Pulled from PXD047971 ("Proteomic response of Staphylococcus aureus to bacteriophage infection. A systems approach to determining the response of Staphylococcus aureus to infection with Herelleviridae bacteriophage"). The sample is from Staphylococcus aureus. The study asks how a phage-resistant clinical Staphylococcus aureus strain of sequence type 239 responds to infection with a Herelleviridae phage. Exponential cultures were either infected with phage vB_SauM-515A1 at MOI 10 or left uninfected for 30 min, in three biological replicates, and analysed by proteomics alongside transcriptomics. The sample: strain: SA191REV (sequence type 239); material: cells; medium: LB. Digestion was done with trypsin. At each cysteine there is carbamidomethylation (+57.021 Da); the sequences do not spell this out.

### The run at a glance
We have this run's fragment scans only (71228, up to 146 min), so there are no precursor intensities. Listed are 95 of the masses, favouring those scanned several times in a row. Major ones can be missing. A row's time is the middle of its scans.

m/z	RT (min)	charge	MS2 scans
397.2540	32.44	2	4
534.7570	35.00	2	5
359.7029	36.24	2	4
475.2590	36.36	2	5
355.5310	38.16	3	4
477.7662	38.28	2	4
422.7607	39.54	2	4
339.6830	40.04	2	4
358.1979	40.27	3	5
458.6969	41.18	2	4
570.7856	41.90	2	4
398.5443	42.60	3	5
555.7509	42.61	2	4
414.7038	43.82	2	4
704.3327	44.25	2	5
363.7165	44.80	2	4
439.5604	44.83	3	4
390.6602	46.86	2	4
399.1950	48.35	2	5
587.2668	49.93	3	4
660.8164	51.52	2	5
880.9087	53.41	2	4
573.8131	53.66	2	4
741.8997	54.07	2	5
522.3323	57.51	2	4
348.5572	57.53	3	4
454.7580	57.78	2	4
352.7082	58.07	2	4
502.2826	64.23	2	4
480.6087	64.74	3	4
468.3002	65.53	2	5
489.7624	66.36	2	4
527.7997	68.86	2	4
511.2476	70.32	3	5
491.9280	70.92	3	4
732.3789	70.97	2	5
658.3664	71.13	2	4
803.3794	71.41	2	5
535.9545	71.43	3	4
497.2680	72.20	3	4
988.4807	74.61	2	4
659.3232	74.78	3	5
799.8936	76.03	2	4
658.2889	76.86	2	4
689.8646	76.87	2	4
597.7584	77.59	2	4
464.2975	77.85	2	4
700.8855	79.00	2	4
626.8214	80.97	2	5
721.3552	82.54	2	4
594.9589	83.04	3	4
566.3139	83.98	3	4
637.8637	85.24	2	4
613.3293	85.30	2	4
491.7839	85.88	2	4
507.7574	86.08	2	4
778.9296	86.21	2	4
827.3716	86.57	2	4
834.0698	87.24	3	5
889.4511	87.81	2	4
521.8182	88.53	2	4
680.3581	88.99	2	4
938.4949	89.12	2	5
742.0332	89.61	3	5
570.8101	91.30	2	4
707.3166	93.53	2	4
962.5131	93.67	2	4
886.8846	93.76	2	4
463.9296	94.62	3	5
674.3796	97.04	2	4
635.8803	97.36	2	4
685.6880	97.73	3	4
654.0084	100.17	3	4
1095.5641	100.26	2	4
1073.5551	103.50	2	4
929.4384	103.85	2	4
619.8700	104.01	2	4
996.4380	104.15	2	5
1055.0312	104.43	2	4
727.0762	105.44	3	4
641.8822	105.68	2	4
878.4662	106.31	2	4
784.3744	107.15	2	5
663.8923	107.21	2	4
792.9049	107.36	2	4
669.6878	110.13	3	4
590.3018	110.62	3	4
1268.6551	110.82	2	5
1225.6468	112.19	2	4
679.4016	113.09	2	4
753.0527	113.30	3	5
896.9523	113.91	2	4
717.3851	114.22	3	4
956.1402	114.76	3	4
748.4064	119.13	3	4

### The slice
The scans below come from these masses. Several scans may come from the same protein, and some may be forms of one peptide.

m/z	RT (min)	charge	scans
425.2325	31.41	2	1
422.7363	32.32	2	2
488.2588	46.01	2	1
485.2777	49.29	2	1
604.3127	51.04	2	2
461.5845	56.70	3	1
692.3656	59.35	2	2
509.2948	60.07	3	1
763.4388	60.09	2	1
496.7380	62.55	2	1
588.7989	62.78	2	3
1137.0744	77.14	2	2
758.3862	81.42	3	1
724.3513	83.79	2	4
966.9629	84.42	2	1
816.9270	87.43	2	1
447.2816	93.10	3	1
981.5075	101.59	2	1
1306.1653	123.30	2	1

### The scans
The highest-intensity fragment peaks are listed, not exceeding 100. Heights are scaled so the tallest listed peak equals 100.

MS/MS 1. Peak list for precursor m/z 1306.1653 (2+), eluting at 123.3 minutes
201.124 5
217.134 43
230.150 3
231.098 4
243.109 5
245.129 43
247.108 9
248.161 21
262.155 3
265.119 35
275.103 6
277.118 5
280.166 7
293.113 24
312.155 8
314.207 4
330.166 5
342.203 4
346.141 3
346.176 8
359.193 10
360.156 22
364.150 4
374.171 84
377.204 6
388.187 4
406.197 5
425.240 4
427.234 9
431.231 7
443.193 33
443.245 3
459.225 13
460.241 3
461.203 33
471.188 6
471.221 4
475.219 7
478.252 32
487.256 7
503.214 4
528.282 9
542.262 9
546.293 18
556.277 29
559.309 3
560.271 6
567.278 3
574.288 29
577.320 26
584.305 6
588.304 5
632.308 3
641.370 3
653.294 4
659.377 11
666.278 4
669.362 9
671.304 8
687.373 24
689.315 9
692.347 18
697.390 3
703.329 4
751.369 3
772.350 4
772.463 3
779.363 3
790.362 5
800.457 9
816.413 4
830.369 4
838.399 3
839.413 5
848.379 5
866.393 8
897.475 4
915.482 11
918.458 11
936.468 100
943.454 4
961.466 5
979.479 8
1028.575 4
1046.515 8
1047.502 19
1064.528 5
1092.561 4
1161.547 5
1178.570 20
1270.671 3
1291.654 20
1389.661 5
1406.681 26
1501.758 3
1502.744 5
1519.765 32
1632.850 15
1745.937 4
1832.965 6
What each peak is: {"201.124": "int SL", "217.134": "int PF-CO", "230.150": "y2-H2O", "231.098": "int TE", "243.109": "int NQ", "245.129": "int PF", "248.161": "y2", "265.119": "a2", "275.103": "b2-H2O", "277.118": "int FE", "293.113": "b2", "312.155": "int ESL-H2O", "314.207": "int SLI", "330.166": "int ESL", "342.203": "int ILD", "346.141": "int FES-H2O", "359.193": "y3-H2O", "360.156": "int PFD", "364.150": "int FES", "374.171": "int PFE", "377.204": "y3", "388.187": "b3-H2O", "406.197": "b3", "459.225": "int PFDV", "460.241": "y4-H2O", "461.203": "int PFES", "471.221": "int DLNQ", "478.252": "y4", "487.256": "int LPFE", "559.309": "y5-H2O", "560.271": "int PFDVT", "574.288": "int PFESL", "577.320": "y5", "632.308": "b5-H2O", "687.373": "int PFESLI", "689.315": "int PFDVTE", "692.347": "y6", "751.369": "a6", "779.363": "b6", "838.399": "a7", "839.413": "y7", "848.379": "b7-H2O", "866.393": "b7", "918.458": "y8-H2O", "936.468": "y8", "961.466": "b8-H2O", "979.479": "b8", "1046.515": "y9-H2O", "1047.502": "y9-NH3", "1064.528": "y9", "1092.561": "b9", "1161.547": "y10-NH3", "1178.570": "y10", "1291.654": "y11", "1389.661": "y12-NH3", "1406.681": "y12", "1501.758": "y13-H2O", "1502.744": "y13-NH3", "1519.765": "y13", "1632.850": "y14", "1745.937": "y15", "1832.965": "y16"}
Shortlist:
1. EYLPFESLILDLNQPFDVTETK (0.99)

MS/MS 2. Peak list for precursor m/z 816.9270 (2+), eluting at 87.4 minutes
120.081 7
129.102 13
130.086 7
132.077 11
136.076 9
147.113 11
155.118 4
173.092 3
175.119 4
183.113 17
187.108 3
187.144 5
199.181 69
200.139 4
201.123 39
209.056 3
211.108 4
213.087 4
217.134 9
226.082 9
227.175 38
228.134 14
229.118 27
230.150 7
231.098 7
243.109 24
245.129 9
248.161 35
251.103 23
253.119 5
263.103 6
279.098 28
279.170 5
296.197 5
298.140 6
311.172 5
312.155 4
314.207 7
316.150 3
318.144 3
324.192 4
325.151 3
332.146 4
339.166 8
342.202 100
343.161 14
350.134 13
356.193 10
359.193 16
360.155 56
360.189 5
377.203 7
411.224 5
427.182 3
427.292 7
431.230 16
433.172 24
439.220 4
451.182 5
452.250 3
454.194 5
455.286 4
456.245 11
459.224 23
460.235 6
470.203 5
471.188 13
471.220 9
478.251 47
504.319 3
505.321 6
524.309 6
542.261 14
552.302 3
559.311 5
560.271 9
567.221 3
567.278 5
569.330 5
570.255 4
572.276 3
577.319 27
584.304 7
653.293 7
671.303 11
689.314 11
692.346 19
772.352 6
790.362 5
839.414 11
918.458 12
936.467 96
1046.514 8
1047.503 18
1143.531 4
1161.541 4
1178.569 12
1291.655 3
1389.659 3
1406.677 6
Relative to scan 1, this peptide measures about 978.48 Da lighter. Recurring here: scan 1's y4, y5, y6, y7, y8, y10, y11 and y12.
What each peak is: {"120.081": "imm. F", "129.102": "y1-H2O", "130.086": "y1-NH3", "147.113": "y1", "183.113": "int VT-H2O", "199.181": "a2", "200.139": "int LN-CO", "201.123": "int VT", "213.087": "int TE-H2O", "217.134": "int PF-CO", "227.175": "b2", "228.134": "int LN", "229.118": "int LD", "230.150": "y2-H2O", "231.098": "int TE", "243.109": "int NQ", "245.129": "int PF", "248.161": "y2", "263.103": "int FD", "298.140": "int DVT-H2O", "314.207": "a3", "316.150": "int DVT", "324.192": "b3-H2O", "332.146": "int TET", "342.202": "b3", "343.161": "int DLN", "356.193": "int LNQ", "359.193": "y3-H2O", "360.155": "int PFD", "377.203": "y3", "427.292": "a4", "455.286": "b4", "456.245": "int LDLN", "459.224": "int PFDV", "471.220": "int DLNQ", "478.251": "y4", "552.302": "b5-NH3", "559.311": "y5-H2O", "560.271": "int PFDVT", "569.330": "b5", "577.319": "y5", "689.314": "int PFDVTE", "692.346": "y6", "839.414": "y7", "918.458": "y8-H2O", "936.467": "y8", "1046.514": "y9-H2O", "1047.503": "y9-NH3", "1161.541": "y10-NH3", "1178.569": "y10", "1291.655": "y11", "1389.659": "y12-NH3", "1406.677": "y12"}
Shortlist:
1. ILDLNQPFDVTETK (0.99)

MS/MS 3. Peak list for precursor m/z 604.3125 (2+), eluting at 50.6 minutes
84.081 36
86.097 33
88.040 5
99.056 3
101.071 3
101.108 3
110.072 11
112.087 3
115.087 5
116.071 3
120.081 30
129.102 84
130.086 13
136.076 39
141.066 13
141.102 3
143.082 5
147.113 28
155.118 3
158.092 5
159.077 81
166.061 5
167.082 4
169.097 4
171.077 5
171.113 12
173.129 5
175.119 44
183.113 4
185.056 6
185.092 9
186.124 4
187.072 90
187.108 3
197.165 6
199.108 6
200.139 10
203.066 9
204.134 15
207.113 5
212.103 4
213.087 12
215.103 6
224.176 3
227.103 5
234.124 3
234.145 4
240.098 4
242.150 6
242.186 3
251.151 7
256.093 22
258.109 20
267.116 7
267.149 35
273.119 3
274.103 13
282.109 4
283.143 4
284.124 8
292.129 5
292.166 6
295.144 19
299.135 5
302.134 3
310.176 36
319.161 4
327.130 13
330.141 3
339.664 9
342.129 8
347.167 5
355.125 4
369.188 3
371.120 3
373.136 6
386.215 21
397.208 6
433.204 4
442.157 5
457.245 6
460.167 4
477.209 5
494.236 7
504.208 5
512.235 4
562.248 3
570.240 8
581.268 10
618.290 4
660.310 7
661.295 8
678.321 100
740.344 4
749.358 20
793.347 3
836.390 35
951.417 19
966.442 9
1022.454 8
What each peak is: {"84.081": "imm. K-NH3", "86.097": "imm. L/I", "88.040": "imm. D", "101.108": "a1", "129.102": "y1-H2O", "130.086": "y1-NH3", "136.076": "imm. Y", "147.113": "y1", "224.176": "b2-H2O", "234.145": "y2", "242.186": "b2", "397.208": "y3", "512.235": "y4", "740.344": "y6", "966.442": "y8"}
Shortlist:
1. KIPEDLDYSK (0.90)
Likely interfering peptide: DAADSAPSFGDR/2 at m/z 604.76, with y1 175.119, b2 187.072, b3 258.109, y3 347.167, b4 373.136, b5 460.167, y4 494.236, y5 581.268, y6 678.321, y7 749.358, y8 836.390, y9 951.417, y10 1022.454

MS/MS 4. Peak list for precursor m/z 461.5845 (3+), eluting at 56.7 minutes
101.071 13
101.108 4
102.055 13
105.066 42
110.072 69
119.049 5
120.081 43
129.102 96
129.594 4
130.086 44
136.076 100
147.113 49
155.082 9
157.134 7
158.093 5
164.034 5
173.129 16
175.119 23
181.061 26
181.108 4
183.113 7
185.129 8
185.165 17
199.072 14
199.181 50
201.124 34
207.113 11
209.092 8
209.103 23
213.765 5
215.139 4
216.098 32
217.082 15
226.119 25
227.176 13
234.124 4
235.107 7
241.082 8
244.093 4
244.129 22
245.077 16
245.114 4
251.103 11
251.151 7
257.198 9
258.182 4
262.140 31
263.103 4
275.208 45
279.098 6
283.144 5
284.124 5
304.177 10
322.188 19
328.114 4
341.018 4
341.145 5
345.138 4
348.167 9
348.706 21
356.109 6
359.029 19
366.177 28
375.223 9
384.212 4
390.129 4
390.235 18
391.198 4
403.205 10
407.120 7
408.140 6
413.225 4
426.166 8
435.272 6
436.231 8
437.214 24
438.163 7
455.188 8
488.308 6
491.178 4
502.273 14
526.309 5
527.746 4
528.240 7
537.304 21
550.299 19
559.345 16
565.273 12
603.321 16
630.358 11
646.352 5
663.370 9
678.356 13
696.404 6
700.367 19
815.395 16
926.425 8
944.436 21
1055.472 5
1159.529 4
What each peak is: {"102.055": "imm. E", "158.093": "y1-NH3", "175.119": "y1", "185.165": "a2", "403.205": "y3", "502.273": "y4", "603.321": "y5"}
Shortlist:
1. LVPGEGNITVNNR (0.90)
Likely interfering peptide: ILSQEDYFDKK/3 at m/z 462.57, with y1 147.113, b2 227.176, y2 275.208, y3 390.235, y4 537.304, y5 700.367, y6 815.395, y7 944.436, y9 1159.529

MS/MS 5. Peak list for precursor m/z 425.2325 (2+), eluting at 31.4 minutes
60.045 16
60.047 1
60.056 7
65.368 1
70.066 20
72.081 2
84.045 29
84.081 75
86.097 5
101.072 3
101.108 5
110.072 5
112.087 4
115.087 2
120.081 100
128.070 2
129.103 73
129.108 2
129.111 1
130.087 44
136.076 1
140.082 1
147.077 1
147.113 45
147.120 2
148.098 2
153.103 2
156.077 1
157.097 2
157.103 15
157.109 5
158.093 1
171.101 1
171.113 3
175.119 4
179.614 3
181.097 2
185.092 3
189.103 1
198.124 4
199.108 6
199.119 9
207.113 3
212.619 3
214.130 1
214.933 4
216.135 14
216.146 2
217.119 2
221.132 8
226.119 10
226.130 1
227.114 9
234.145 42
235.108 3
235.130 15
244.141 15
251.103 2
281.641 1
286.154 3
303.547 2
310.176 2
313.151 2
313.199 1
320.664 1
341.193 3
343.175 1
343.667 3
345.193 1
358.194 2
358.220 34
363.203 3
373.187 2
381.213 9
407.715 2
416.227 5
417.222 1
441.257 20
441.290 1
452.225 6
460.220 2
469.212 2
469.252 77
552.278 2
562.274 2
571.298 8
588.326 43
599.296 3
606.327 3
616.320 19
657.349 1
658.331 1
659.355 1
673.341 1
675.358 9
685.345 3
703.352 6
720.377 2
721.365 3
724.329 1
What each peak is: {"60.045": "imm. S", "70.066": "imm. P", "84.045": "imm. Q-NH3", "84.081": "imm. K-NH3", "101.072": "imm. Q", "101.108": "imm. K", "112.087": "imm. R-NH3", "120.081": "imm. F", "129.103": "y1-H2O", "129.111": "a1", "130.087": "y1-NH3", "147.113": "y1", "157.097": "int SP-CO", "185.092": "int SP", "198.124": "int PQ-CO", "207.113": "int FS-CO", "216.135": "y2-H2O", "216.146": "a2", "217.119": "y2-NH3", "226.119": "int PQ", "226.130": "b2-H2O", "227.114": "b2-NH3", "234.145": "y2", "235.108": "int FS", "235.130": "b4^2+", "244.141": "b2", "313.151": "int SPQ", "313.199": "a3", "341.193": "b3", "343.175": "b6-H2O^2+", "343.667": "b6-NH3^2+", "363.203": "y3-H2O", "373.187": "int PQF", "381.213": "y3", "416.227": "p-H2O^2+", "441.257": "a4", "452.225": "b4-NH3", "460.220": "int SPQF", "469.252": "b4", "588.326": "a5", "599.296": "b5-NH3", "606.327": "y5", "616.320": "b5", "675.358": "a6", "685.345": "b6-H2O", "703.352": "b6"}
Shortlist:
1. RSPQFSK (0.99)

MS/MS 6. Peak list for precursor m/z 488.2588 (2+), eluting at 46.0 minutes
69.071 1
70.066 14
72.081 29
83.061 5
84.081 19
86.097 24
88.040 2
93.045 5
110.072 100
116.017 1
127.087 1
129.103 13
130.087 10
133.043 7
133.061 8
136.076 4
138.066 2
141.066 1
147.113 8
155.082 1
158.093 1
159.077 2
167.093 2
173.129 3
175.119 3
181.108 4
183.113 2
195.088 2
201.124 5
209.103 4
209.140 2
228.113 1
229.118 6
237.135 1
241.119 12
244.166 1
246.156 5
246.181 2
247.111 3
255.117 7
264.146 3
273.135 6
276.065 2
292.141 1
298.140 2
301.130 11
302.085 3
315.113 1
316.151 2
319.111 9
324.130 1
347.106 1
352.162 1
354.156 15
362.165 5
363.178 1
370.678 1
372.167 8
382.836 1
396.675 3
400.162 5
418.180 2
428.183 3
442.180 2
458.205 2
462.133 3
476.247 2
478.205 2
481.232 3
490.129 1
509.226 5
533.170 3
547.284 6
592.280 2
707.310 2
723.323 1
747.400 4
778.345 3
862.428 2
What each peak is: {"86.097": "imm. L/I", "88.040": "imm. D", "158.093": "y1-NH3", "175.119": "y1", "201.124": "a2", "229.118": "b2", "246.156": "y2", "298.140": "b3-H2O", "316.151": "b3", "476.247": "y4", "547.284": "y5", "747.400": "y7", "862.428": "y8"}
Shortlist:
1. IDSLATEAR (0.90)

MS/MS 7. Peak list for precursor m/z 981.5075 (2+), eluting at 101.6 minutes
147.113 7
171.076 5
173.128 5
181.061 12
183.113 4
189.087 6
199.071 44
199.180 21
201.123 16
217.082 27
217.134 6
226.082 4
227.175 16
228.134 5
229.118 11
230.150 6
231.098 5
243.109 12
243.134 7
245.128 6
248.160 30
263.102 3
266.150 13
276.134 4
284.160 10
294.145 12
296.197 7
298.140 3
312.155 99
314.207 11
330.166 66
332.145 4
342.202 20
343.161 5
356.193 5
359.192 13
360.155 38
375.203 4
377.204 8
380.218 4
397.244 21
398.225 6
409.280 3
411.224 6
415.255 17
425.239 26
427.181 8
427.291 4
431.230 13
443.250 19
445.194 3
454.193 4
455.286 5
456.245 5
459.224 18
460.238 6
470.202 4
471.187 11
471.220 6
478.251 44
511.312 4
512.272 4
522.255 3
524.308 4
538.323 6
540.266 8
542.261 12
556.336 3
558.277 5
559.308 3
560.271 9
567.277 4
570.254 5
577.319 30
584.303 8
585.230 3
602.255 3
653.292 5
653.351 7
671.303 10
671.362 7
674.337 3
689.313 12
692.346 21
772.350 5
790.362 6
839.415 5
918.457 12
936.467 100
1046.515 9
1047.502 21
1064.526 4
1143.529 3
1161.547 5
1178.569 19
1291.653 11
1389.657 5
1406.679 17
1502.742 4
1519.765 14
Against scan 2, the neutral mass is about 329.16 Da heavier. Recurring here: that scan's y4, y5, y6, y7, y8, y10, y11 and y12. Shifted by that mass: that scan's b2 to 556.336 (b5 here), b3 to 671.362 (b6 here).
What each peak is: {"147.113": "y1", "173.128": "int SL-CO", "183.113": "int SL-H2O", "189.087": "a2", "199.071": "b2-H2O", "199.180": "int LI-CO", "201.123": "int SL", "217.082": "b2", "217.134": "int PF-CO", "227.175": "int LI", "228.134": "int LN", "229.118": "int LD", "230.150": "y2-H2O", "231.098": "int TE", "243.109": "int NQ", "245.128": "int PF", "248.160": "y2", "263.102": "int FD", "296.197": "int SLI-H2O", "312.155": "b3-H2O", "314.207": "int SLI", "330.166": "b3", "332.145": "int TET", "342.202": "int ILD", "343.161": "int DLN", "356.193": "int LNQ", "359.192": "y3-H2O", "360.155": "int PFD", "377.204": "y3", "415.255": "a4", "425.239": "b4-H2O", "427.291": "int SLIL", "443.250": "b4", "445.194": "int DVTE", "455.286": "int LILD", "456.245": "int LDLN", "459.224": "int PFDV", "460.238": "y4-H2O", "471.220": "int DLNQ", "478.251": "y4", "538.323": "b5-H2O", "556.336": "b5", "559.308": "y5-H2O", "560.271": "int PFDVT", "577.319": "y5", "653.351": "b6-H2O", "671.362": "b6", "674.337": "y6-H2O", "689.313": "int PFDVTE", "692.346": "y6", "839.415": "y7", "918.457": "y8-H2O", "936.467": "y8", "1046.515": "y9-H2O", "1047.502": "y9-NH3", "1064.526": "y9", "1161.547": "y10-NH3", "1178.569": "y10", "1291.653": "y11", "1389.657": "y12-NH3", "1406.679": "y12", "1502.742": "y13-NH3", "1519.765": "y13"}
Shortlist:
1. ESLILDLNQPFDVTETK (0.99)

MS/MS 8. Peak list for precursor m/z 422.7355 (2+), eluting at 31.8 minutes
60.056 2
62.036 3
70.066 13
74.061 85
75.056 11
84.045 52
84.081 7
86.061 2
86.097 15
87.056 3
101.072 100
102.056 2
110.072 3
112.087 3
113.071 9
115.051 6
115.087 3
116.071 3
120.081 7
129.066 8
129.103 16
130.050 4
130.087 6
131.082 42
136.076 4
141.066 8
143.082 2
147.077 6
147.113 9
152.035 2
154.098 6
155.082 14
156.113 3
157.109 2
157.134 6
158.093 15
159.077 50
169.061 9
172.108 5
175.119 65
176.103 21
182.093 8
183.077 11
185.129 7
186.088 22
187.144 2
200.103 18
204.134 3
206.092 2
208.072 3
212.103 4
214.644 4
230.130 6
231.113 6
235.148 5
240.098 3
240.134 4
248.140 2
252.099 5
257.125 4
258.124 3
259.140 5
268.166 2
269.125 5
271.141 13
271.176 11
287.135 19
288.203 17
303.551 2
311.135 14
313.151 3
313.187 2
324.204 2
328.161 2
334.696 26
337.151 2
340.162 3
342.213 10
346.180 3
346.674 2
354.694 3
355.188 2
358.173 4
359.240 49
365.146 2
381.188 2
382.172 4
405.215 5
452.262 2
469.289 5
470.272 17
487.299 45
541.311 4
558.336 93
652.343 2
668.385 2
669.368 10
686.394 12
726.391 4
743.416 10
What each peak is: {"74.061": "a1", "84.045": "imm. Q-NH3", "86.097": "imm. L/I", "101.072": "imm. Q", "112.087": "imm. R-NH3", "131.082": "a2", "141.066": "b2-H2O", "157.109": "y1-H2O", "157.134": "int AI-CO", "158.093": "y1-NH3", "159.077": "b2", "172.108": "int QA-CO", "175.119": "y1", "185.129": "int AI", "186.088": "int GQ", "200.103": "int QA", "257.125": "int GQA", "259.140": "a3", "269.125": "b3-H2O", "271.141": "int AQA", "271.176": "y2-NH3", "287.135": "b3", "288.203": "y2", "313.187": "int QAI", "328.161": "int QAQ", "340.162": "b4-H2O", "342.213": "y3-NH3", "358.173": "b4", "359.240": "y3", "469.289": "y4-H2O", "470.272": "y4-NH3", "487.299": "y4", "541.311": "y5-NH3", "558.336": "y5", "652.343": "b7-H2O", "669.368": "y6-NH3", "686.394": "y6", "726.391": "y7-NH3", "743.416": "y7"}
Shortlist:
1. TGQAQAIR (0.99)

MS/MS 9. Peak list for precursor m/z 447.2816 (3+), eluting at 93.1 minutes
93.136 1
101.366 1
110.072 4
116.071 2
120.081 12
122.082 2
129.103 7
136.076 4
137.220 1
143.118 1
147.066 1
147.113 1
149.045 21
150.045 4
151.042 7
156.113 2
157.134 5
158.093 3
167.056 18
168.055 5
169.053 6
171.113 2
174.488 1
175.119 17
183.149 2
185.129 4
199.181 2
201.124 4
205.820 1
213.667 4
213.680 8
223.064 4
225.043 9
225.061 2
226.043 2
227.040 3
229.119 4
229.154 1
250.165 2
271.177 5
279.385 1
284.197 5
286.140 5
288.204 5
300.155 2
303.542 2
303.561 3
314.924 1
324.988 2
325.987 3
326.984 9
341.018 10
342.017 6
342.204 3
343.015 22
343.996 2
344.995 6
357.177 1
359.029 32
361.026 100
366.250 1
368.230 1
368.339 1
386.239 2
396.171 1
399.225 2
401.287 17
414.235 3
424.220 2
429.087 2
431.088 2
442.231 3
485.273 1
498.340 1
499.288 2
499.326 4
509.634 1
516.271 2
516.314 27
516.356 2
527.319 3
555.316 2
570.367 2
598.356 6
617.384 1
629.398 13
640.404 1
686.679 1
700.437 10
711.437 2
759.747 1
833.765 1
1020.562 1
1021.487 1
What each peak is: {"158.093": "y1-NH3", "175.119": "y1", "271.177": "y2-NH3", "284.197": "int GIL", "286.140": "int DGI", "288.204": "y2", "300.155": "int AID", "342.204": "int IDL", "386.239": "a4", "399.225": "int DGIL", "401.287": "y3", "414.235": "b4", "499.288": "y4-NH3", "499.326": "a5", "516.314": "y4", "527.319": "b5", "629.398": "y5", "640.404": "b6", "700.437": "y6", "711.437": "b7"}
Shortlist:
1. LKDGILAIDLLR (0.99)

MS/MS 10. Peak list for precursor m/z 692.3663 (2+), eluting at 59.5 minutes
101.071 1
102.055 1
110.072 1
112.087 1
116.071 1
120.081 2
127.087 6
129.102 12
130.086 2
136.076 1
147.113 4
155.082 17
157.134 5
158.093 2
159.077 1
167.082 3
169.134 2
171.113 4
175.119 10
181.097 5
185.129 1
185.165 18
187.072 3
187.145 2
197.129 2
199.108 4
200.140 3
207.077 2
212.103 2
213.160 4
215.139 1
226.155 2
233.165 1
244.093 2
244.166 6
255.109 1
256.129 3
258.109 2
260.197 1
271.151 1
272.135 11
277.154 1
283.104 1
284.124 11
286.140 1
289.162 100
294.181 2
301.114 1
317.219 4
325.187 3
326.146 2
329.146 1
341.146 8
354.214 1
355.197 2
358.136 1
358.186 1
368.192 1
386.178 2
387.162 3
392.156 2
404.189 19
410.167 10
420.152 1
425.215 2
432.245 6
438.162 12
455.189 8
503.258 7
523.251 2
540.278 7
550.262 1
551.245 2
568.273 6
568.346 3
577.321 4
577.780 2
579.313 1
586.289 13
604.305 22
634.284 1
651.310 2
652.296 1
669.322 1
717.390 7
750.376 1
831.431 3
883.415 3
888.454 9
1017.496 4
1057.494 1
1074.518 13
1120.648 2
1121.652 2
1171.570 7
Compared with scan 4, the neutral mass is about 0.99 Da heavier. Shared peaks include that scan's y1. Shifted by that mass: that scan's y3 to 404.189, y4 to 503.258, y5 to 604.305.
What each peak is: {"102.055": "imm. E", "112.087": "imm. R-NH3", "127.087": "int PG-CO", "155.082": "int PG", "158.093": "y1-NH3", "159.077": "int GE-CO", "169.134": "int VP-CO", "175.119": "y1", "185.165": "a2", "187.072": "int GE", "187.145": "int IT-CO", "197.129": "int VP", "213.160": "b2", "215.139": "int IT", "244.093": "int GEG", "271.151": "y2-H2O", "272.135": "y2-NH3", "283.104": "int EGN-H2O", "284.124": "int PGE", "289.162": "y2", "301.114": "int EGN", "329.146": "int VN[Deamidated]N", "341.146": "int PGEG", "358.136": "int GEGN", "386.178": "y3-H2O", "387.162": "y3-NH3", "404.189": "y3", "455.189": "int PGEGN", "503.258": "y4", "568.273": "int PGEGNI", "577.780": "y11-NH3^2+", "586.289": "y11^2+", "604.305": "y5", "717.390": "y6", "831.431": "y7", "888.454": "y8", "1017.496": "y9", "1057.494": "y10-NH3", "1074.518": "y10", "1171.570": "y11"}
Shortlist:
1. LVPGEGNITVN[Deamidated]NR (0.99)

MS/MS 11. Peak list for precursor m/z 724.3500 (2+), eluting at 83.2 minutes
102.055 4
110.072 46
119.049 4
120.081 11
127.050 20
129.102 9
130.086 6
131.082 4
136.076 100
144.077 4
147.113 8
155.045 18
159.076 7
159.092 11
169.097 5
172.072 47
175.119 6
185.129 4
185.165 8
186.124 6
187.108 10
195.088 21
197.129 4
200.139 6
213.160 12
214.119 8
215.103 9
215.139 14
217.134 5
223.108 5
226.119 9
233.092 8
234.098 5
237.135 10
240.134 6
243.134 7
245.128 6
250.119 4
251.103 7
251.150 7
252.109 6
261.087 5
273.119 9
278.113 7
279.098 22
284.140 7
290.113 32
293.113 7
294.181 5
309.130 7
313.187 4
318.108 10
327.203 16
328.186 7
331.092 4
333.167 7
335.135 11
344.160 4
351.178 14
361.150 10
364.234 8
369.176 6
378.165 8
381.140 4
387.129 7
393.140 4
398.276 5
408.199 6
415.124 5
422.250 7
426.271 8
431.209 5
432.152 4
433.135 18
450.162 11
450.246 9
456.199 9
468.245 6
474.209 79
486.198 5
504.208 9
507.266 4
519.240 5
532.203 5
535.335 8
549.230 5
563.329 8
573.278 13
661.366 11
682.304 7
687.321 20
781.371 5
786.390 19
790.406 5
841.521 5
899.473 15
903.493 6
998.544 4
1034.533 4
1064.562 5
What each peak is: {"110.072": "imm. H", "120.081": "imm. F", "136.076": "imm. Y", "144.077": "a2", "155.045": "b2-NH3", "172.072": "b2", "185.165": "int VL-CO", "186.124": "int VN-CO", "187.108": "int DV-CO", "195.088": "int HG", "213.160": "int VL", "214.119": "int VN", "215.103": "int DV", "223.108": "y2", "237.135": "int VH", "250.119": "int NY-CO", "251.103": "int YD-CO", "252.109": "int HGG", "278.113": "int NY", "279.098": "int YD", "309.130": "int HGGG", "313.187": "int VNV", "318.108": "b3-NH3", "327.203": "int LVN", "328.186": "int DVL", "335.135": "b3", "351.178": "int NVH", "378.165": "int YDV", "393.140": "int NYD", "408.199": "int NVHG", "426.271": "int VLVN", "432.152": "b4-H2O", "433.135": "b4-NH3", "450.162": "b4", "450.246": "int VNVH", "474.209": "y5", "532.203": "b5-NH3", "549.230": "b5", "573.278": "y6", "687.321": "y7", "786.390": "y8", "899.473": "y9", "998.544": "y10"}
Shortlist:
1. GNYDVLVNVHGGGF (0.99)

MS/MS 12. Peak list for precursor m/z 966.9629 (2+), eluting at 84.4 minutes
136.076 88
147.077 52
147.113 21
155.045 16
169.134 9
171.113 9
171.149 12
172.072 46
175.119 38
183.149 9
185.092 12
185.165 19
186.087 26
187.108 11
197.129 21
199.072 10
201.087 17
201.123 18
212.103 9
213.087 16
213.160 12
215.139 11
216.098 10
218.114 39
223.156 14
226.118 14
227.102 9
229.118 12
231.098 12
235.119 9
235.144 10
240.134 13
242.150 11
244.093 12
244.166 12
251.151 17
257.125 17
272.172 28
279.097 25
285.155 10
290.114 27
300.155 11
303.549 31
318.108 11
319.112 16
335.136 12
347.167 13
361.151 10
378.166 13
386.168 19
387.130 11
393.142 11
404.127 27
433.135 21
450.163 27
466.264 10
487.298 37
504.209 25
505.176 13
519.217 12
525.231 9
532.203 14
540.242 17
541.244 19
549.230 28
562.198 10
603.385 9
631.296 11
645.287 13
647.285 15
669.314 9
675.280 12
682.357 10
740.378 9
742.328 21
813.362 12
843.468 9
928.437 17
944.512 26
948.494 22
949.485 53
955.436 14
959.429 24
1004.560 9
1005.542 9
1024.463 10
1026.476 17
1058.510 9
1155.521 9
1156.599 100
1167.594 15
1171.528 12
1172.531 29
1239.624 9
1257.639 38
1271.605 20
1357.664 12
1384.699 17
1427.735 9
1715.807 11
Compared with scan 11, this peptide measures about 485.23 Da heavier. The peaks in common include scan 11's b2, b3, b4 and b5. Shifted by that mass: that scan's y5 to 959.429 (y10 here), y6 to 1058.510 (y11 here), y8 to 1271.605 (y13 here), y9 to 1384.699 (y14 here).
What each peak is: {"136.076": "imm. Y", "147.077": "y1", "155.045": "b2-NH3", "172.072": "b2", "201.087": "y2-NH3", "218.114": "y2", "257.125": "int GQA", "318.108": "b3-NH3", "335.136": "b3", "378.166": "int YDV", "386.168": "y4-NH3", "393.142": "int NYD", "433.135": "b4-NH3", "450.163": "b4", "532.203": "b5-NH3", "549.230": "b5", "645.287": "b6-NH3", "959.429": "y10", "1058.510": "y11", "1155.521": "y12-NH3", "1271.605": "y13", "1384.699": "y14", "1715.807": "b17"}
Shortlist:
1. GNYDVLVNVHGGGFTGQAQ (0.99)

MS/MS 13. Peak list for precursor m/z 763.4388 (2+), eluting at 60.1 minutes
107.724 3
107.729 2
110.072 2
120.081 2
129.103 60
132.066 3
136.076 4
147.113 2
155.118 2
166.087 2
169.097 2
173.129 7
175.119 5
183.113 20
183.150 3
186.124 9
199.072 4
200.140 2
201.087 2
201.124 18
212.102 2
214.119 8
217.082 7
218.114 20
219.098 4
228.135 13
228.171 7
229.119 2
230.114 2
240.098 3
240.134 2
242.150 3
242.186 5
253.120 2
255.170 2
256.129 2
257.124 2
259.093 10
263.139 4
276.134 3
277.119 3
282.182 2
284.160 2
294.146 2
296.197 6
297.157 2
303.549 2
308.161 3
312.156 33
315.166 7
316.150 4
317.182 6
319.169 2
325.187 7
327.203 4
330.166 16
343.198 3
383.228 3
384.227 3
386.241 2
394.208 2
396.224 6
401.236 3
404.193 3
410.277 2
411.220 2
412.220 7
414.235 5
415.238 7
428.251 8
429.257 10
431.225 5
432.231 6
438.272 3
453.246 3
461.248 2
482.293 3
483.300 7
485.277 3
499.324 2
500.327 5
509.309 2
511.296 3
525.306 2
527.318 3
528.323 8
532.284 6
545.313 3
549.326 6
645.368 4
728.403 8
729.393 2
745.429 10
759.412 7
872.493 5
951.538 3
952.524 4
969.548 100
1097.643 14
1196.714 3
What each peak is: {"173.129": "a2", "175.119": "y1", "183.113": "b2-H2O", "201.124": "b2", "312.156": "b3-H2O", "316.150": "int SEV", "325.187": "int PLN", "330.166": "b3", "384.227": "int IAQA", "411.220": "b4-H2O", "438.272": "int PLNI", "461.248": "y4", "485.277": "y9^2+", "509.309": "int PLNIA", "532.284": "y5", "549.326": "y10^2+", "645.368": "y6", "759.412": "y7", "872.493": "y8", "951.538": "y9-H2O", "952.524": "y9-NH3", "969.548": "y9", "1097.643": "y10", "1196.714": "y11"}
Shortlist:
1. LSEVKPLNIAQASR (0.99)

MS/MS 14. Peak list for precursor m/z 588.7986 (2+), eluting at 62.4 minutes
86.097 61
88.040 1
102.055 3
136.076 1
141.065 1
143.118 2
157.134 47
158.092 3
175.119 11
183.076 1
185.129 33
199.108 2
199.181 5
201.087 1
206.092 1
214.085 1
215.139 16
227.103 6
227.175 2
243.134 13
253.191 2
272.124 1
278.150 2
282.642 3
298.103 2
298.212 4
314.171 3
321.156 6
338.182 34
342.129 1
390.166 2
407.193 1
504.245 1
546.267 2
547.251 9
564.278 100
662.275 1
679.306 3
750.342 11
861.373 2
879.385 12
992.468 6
What each peak is: {"86.097": "imm. L/I", "88.040": "imm. D", "102.055": "imm. E", "136.076": "imm. Y", "157.134": "a2", "158.092": "y1-NH3", "175.119": "y1", "183.076": "int EA-H2O", "185.129": "b2", "199.108": "int PE-CO", "199.181": "int LL-CO", "201.087": "int EA", "215.139": "int LE-CO", "227.103": "int PE", "227.175": "int LL", "243.134": "int LE", "298.212": "b3", "314.171": "int LEA", "321.156": "y2-NH3", "338.182": "y2", "342.129": "int DPE", "390.166": "int PEY", "546.267": "y4-H2O", "547.251": "y4-NH3", "564.278": "y4", "662.275": "y5-NH3", "679.306": "y5", "750.342": "y6", "861.373": "y7-H2O", "879.385": "y7", "992.468": "y8"}
Shortlist:
1. ALLEADPEYR (0.99)

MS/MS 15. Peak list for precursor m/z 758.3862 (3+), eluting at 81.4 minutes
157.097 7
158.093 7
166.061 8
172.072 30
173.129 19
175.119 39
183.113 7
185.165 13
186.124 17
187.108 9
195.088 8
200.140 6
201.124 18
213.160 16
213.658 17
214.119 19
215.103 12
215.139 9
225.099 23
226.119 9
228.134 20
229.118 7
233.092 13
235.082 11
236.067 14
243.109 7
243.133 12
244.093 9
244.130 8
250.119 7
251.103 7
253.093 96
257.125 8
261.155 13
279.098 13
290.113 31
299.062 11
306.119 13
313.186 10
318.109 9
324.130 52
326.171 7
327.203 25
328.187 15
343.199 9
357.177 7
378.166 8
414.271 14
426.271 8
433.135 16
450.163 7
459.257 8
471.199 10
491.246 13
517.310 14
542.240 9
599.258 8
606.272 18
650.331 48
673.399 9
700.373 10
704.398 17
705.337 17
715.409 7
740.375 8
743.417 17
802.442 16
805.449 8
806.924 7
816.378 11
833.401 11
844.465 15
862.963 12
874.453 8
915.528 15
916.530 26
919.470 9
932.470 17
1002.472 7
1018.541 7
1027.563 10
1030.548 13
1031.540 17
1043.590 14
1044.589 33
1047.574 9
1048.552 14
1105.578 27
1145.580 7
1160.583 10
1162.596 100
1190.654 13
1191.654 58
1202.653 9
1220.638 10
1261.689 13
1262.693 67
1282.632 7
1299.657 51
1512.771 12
Against scan 12, this peptide measures about 340.23 Da heavier. Shared peaks include that scan's b2 and b4. Moved by the same mass: that scan's y10 to 1299.657 (y13 here).
What each peak is: {"158.093": "y1-NH3", "172.072": "b2", "175.119": "y1", "257.125": "int GQA", "313.186": "int VNV", "318.109": "b3-NH3", "327.203": "int LVN", "328.187": "int DVL", "378.166": "int YDV", "426.271": "int VLVN", "433.135": "b4-NH3", "450.163": "b4", "650.331": "y13^2+", "743.417": "y7", "844.465": "y8", "862.963": "y17^2+", "1030.548": "y10-H2O", "1048.552": "y10", "1105.578": "y11", "1145.580": "y12-NH3", "1162.596": "y12", "1299.657": "y13", "1512.771": "y15"}
Shortlist:
1. GNYDVLVNVHGGGFTGQAQAIR (0.99)

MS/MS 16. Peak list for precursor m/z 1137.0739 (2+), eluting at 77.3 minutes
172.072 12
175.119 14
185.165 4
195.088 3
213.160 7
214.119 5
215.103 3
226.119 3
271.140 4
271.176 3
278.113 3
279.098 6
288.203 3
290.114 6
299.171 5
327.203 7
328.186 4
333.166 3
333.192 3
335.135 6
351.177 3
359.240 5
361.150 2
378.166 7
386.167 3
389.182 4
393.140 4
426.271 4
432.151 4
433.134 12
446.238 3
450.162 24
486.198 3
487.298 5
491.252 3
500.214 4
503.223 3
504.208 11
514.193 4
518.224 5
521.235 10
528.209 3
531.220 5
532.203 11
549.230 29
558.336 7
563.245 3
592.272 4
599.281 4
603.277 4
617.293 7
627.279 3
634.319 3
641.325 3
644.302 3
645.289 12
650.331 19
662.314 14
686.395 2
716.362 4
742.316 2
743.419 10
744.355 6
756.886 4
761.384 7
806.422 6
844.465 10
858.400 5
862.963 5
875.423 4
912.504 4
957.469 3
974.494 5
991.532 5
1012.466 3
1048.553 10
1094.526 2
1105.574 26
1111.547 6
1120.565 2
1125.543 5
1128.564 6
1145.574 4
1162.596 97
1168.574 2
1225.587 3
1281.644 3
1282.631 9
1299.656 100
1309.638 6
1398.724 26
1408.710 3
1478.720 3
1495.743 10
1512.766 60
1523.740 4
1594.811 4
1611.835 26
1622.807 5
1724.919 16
The same neutral mass as scan 15, at another charge, but 4 min earlier. The peaks in common include that scan's y8, y10, y11, y12, y13, y13^2+, y15 and y17^2+.
What each peak is: {"172.072": "b2", "175.119": "y1", "185.165": "int VL-CO", "195.088": "int HG", "213.160": "int VL", "214.119": "int VN", "215.103": "int DV", "271.140": "int AQA", "271.176": "y2-NH3", "278.113": "int NY", "279.098": "int YD", "288.203": "y2", "327.203": "int LVN", "328.186": "int DVL", "335.135": "b3", "351.177": "int NVH", "359.240": "y3", "378.166": "int YDV", "393.140": "int NYD", "426.271": "int VLVN", "432.151": "b4-H2O", "433.134": "b4-NH3", "450.162": "b4", "487.298": "y4", "491.252": "int YDVL", "521.235": "a5", "531.220": "b5-H2O", "532.203": "b5-NH3", "549.230": "b5", "558.336": "y5", "634.319": "a6", "641.325": "y13-H2O^2+", "644.302": "b6-H2O", "645.289": "b6-NH3", "650.331": "y13^2+", "662.314": "b6", "686.395": "y6", "743.419": "y7", "744.355": "b7-NH3", "756.886": "y15^2+", "761.384": "b7", "806.422": "y16^2+", "844.465": "y8", "862.963": "y17^2+", "875.423": "b8", "912.504": "y18^2+", "957.469": "b9-NH3", "974.494": "b9", "991.532": "y9", "1048.553": "y10", "1094.526": "b10-NH3", "1105.574": "y11", "1111.547": "b10", "1128.564": "p-NH3^2+", "1145.574": "y12-NH3", "1162.596": "y12", "1168.574": "b11", "1225.587": "b12", "1281.644": "y13-H2O", "1299.656": "y13", "1398.724": "y14", "1495.743": "y15-NH3", "1512.766": "y15", "1594.811": "y16-NH3", "1611.835": "y16", "1724.919": "y17"}
Shortlist:
1. GNYDVLVNVHGGGFTGQAQAIR (0.99)

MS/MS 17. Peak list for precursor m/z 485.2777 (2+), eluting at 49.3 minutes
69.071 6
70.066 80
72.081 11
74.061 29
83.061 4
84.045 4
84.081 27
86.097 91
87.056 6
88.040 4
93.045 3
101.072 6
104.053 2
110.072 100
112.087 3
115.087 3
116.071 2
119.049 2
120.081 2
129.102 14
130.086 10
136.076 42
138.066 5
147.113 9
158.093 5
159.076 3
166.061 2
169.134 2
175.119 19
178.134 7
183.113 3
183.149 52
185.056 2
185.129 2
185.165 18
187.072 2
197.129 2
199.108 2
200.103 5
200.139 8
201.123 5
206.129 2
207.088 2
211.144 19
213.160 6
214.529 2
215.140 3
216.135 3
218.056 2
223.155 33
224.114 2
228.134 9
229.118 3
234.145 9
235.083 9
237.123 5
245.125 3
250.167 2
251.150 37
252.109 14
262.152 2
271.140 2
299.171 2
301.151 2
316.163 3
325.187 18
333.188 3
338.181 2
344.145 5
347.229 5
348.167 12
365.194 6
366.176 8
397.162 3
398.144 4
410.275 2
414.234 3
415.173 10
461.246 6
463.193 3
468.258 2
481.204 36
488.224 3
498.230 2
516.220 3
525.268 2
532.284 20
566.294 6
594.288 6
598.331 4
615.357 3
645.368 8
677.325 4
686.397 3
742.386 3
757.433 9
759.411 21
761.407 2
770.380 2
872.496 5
Compared with scan 13, the neutral mass is about 556.32 Da lighter. Shared peaks include scan 13's y1, y4, y5, y6, y7 and y8.
What each peak is: {"70.066": "imm. P", "84.045": "imm. Q-NH3", "86.097": "imm. L/I", "87.056": "imm. N", "101.072": "imm. Q", "112.087": "imm. R-NH3", "158.093": "y1-NH3", "175.119": "y1", "183.149": "a2", "211.144": "b2", "245.125": "y2-NH3", "262.152": "y2", "271.140": "int AQA", "299.171": "int NIA", "316.163": "y3-NH3", "325.187": "b3", "333.188": "y3", "461.246": "y4", "532.284": "y5", "645.368": "y6", "742.386": "y7-NH3", "759.411": "y7", "872.496": "y8"}
Shortlist:
1. PLNIAQASR (0.99)

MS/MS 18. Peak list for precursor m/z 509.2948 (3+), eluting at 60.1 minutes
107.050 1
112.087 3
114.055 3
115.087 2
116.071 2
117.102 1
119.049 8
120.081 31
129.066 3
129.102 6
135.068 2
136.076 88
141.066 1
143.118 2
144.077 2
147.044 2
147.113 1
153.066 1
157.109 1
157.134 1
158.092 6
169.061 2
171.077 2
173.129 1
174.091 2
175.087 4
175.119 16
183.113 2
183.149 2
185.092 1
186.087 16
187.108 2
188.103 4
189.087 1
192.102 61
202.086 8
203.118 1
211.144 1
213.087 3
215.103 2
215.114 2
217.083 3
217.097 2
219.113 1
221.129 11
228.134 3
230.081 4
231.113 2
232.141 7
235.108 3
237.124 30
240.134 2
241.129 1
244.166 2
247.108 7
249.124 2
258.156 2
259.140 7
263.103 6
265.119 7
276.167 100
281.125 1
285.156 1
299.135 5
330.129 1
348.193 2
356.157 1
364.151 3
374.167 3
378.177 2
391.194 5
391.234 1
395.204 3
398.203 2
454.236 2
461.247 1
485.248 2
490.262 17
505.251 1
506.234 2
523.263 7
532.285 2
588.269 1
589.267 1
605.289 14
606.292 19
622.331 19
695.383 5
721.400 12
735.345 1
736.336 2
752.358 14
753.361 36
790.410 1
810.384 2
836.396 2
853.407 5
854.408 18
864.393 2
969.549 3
Same neutral mass as scan 13, in a different charge state and at about the same time. Recurring here: that scan's y1, y4, y5 and y9.
What each peak is: {"112.087": "imm. R-NH3", "157.109": "y1-H2O", "158.092": "y1-NH3", "173.129": "a2", "175.119": "y1", "183.113": "b2-H2O", "461.247": "y4", "532.285": "y5", "969.549": "y9"}
Shortlist:
1. LSEVKPLNIAQASR (0.90)
Likely interfering peptide: YTFDVDTR/2 at m/z 508.74, with b2 265.119, y2 276.167, y3 391.194, y4 490.262, y5 605.289, y6 752.358, y7 853.407

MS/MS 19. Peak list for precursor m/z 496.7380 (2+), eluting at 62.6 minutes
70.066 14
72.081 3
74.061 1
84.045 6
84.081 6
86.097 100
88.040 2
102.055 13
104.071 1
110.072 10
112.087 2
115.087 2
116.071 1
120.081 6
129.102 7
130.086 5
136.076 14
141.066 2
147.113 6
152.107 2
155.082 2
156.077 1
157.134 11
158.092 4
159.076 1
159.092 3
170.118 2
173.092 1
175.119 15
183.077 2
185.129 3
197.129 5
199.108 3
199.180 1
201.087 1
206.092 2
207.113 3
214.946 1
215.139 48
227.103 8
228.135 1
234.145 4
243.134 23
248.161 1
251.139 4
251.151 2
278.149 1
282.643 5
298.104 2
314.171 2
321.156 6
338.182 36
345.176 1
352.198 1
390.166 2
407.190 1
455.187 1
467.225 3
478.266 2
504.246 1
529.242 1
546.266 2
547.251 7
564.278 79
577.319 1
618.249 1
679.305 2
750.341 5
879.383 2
Compared with scan 14, the neutral mass is about 184.12 Da lighter. Shared peaks include that scan's y1, y2, y4, y5, y6 and y7.
What each peak is: {"70.066": "imm. P", "84.045": "imm. E-H2O", "86.097": "imm. L/I", "88.040": "imm. D", "102.055": "imm. E", "112.087": "imm. R-NH3", "136.076": "imm. Y", "158.092": "y1-NH3", "173.092": "int EA-CO", "175.119": "y1", "183.077": "int EA-H2O", "199.108": "int PE-CO", "201.087": "int EA", "215.139": "a2", "227.103": "int PE", "243.134": "b2", "282.643": "y4^2+", "314.171": "b3", "321.156": "y2-NH3", "338.182": "y2", "390.166": "int PEY", "467.225": "y3", "546.266": "y4-H2O", "547.251": "y4-NH3", "564.278": "y4", "679.305": "y5", "750.341": "y6", "879.383": "y7"}
Shortlist:
1. LEADPEYR (0.99)

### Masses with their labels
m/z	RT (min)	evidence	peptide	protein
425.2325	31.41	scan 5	RSPQFSK	rpsI
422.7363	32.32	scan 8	TGQAQAIR	rpsI
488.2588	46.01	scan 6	IDSLATEAR	mnmG
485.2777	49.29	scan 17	PLNIAQASR	mnmG
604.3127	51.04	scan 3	KIPEDLDYSK	mnmG
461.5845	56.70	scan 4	LVPGEGNITVNNR	rpsI
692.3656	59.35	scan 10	LVPGEGNITVN[Deamidated]NR	rpsI
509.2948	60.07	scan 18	LSEVKPLNIAQASR	mnmG
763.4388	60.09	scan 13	LSEVKPLNIAQASR	mnmG
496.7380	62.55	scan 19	LEADPEYR	rpsI
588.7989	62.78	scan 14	ALLEADPEYR	rpsI
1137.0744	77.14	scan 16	GNYDVLVNVHGGGFTGQAQAIR	rpsI
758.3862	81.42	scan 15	GNYDVLVNVHGGGFTGQAQAIR	rpsI
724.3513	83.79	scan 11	GNYDVLVNVHGGGF	rpsI
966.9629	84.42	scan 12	GNYDVLVNVHGGGFTGQAQ	rpsI
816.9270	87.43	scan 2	ILDLNQPFDVTETK	rpsI
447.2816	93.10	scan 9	LKDGILAIDLLR	mnmG
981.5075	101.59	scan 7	ESLILDLNQPFDVTETK	rpsI
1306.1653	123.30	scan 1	EYLPFESLILDLNQPFDVTETK	rpsI

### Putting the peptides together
- Scans 1, 2, 4, 5, 7, 8, 10, 11, 12, 14, 15, 16 and 19: 11 peptides of Small ribosomal subunit protein uS9 (rpsI, P66645). These scans cover residues 21-33, 37-80, 86-95 and 123-129 of its 130 residues.
- Scans 3, 6, 9, 13, 17 and 18: 5 peptides of tRNA uridine 5-carboxymethylaminomethyl modification enzyme MnmG (mnmG, P64229). These scans cover residues 500-511, 565-583 and 586-599 of its 625 residues.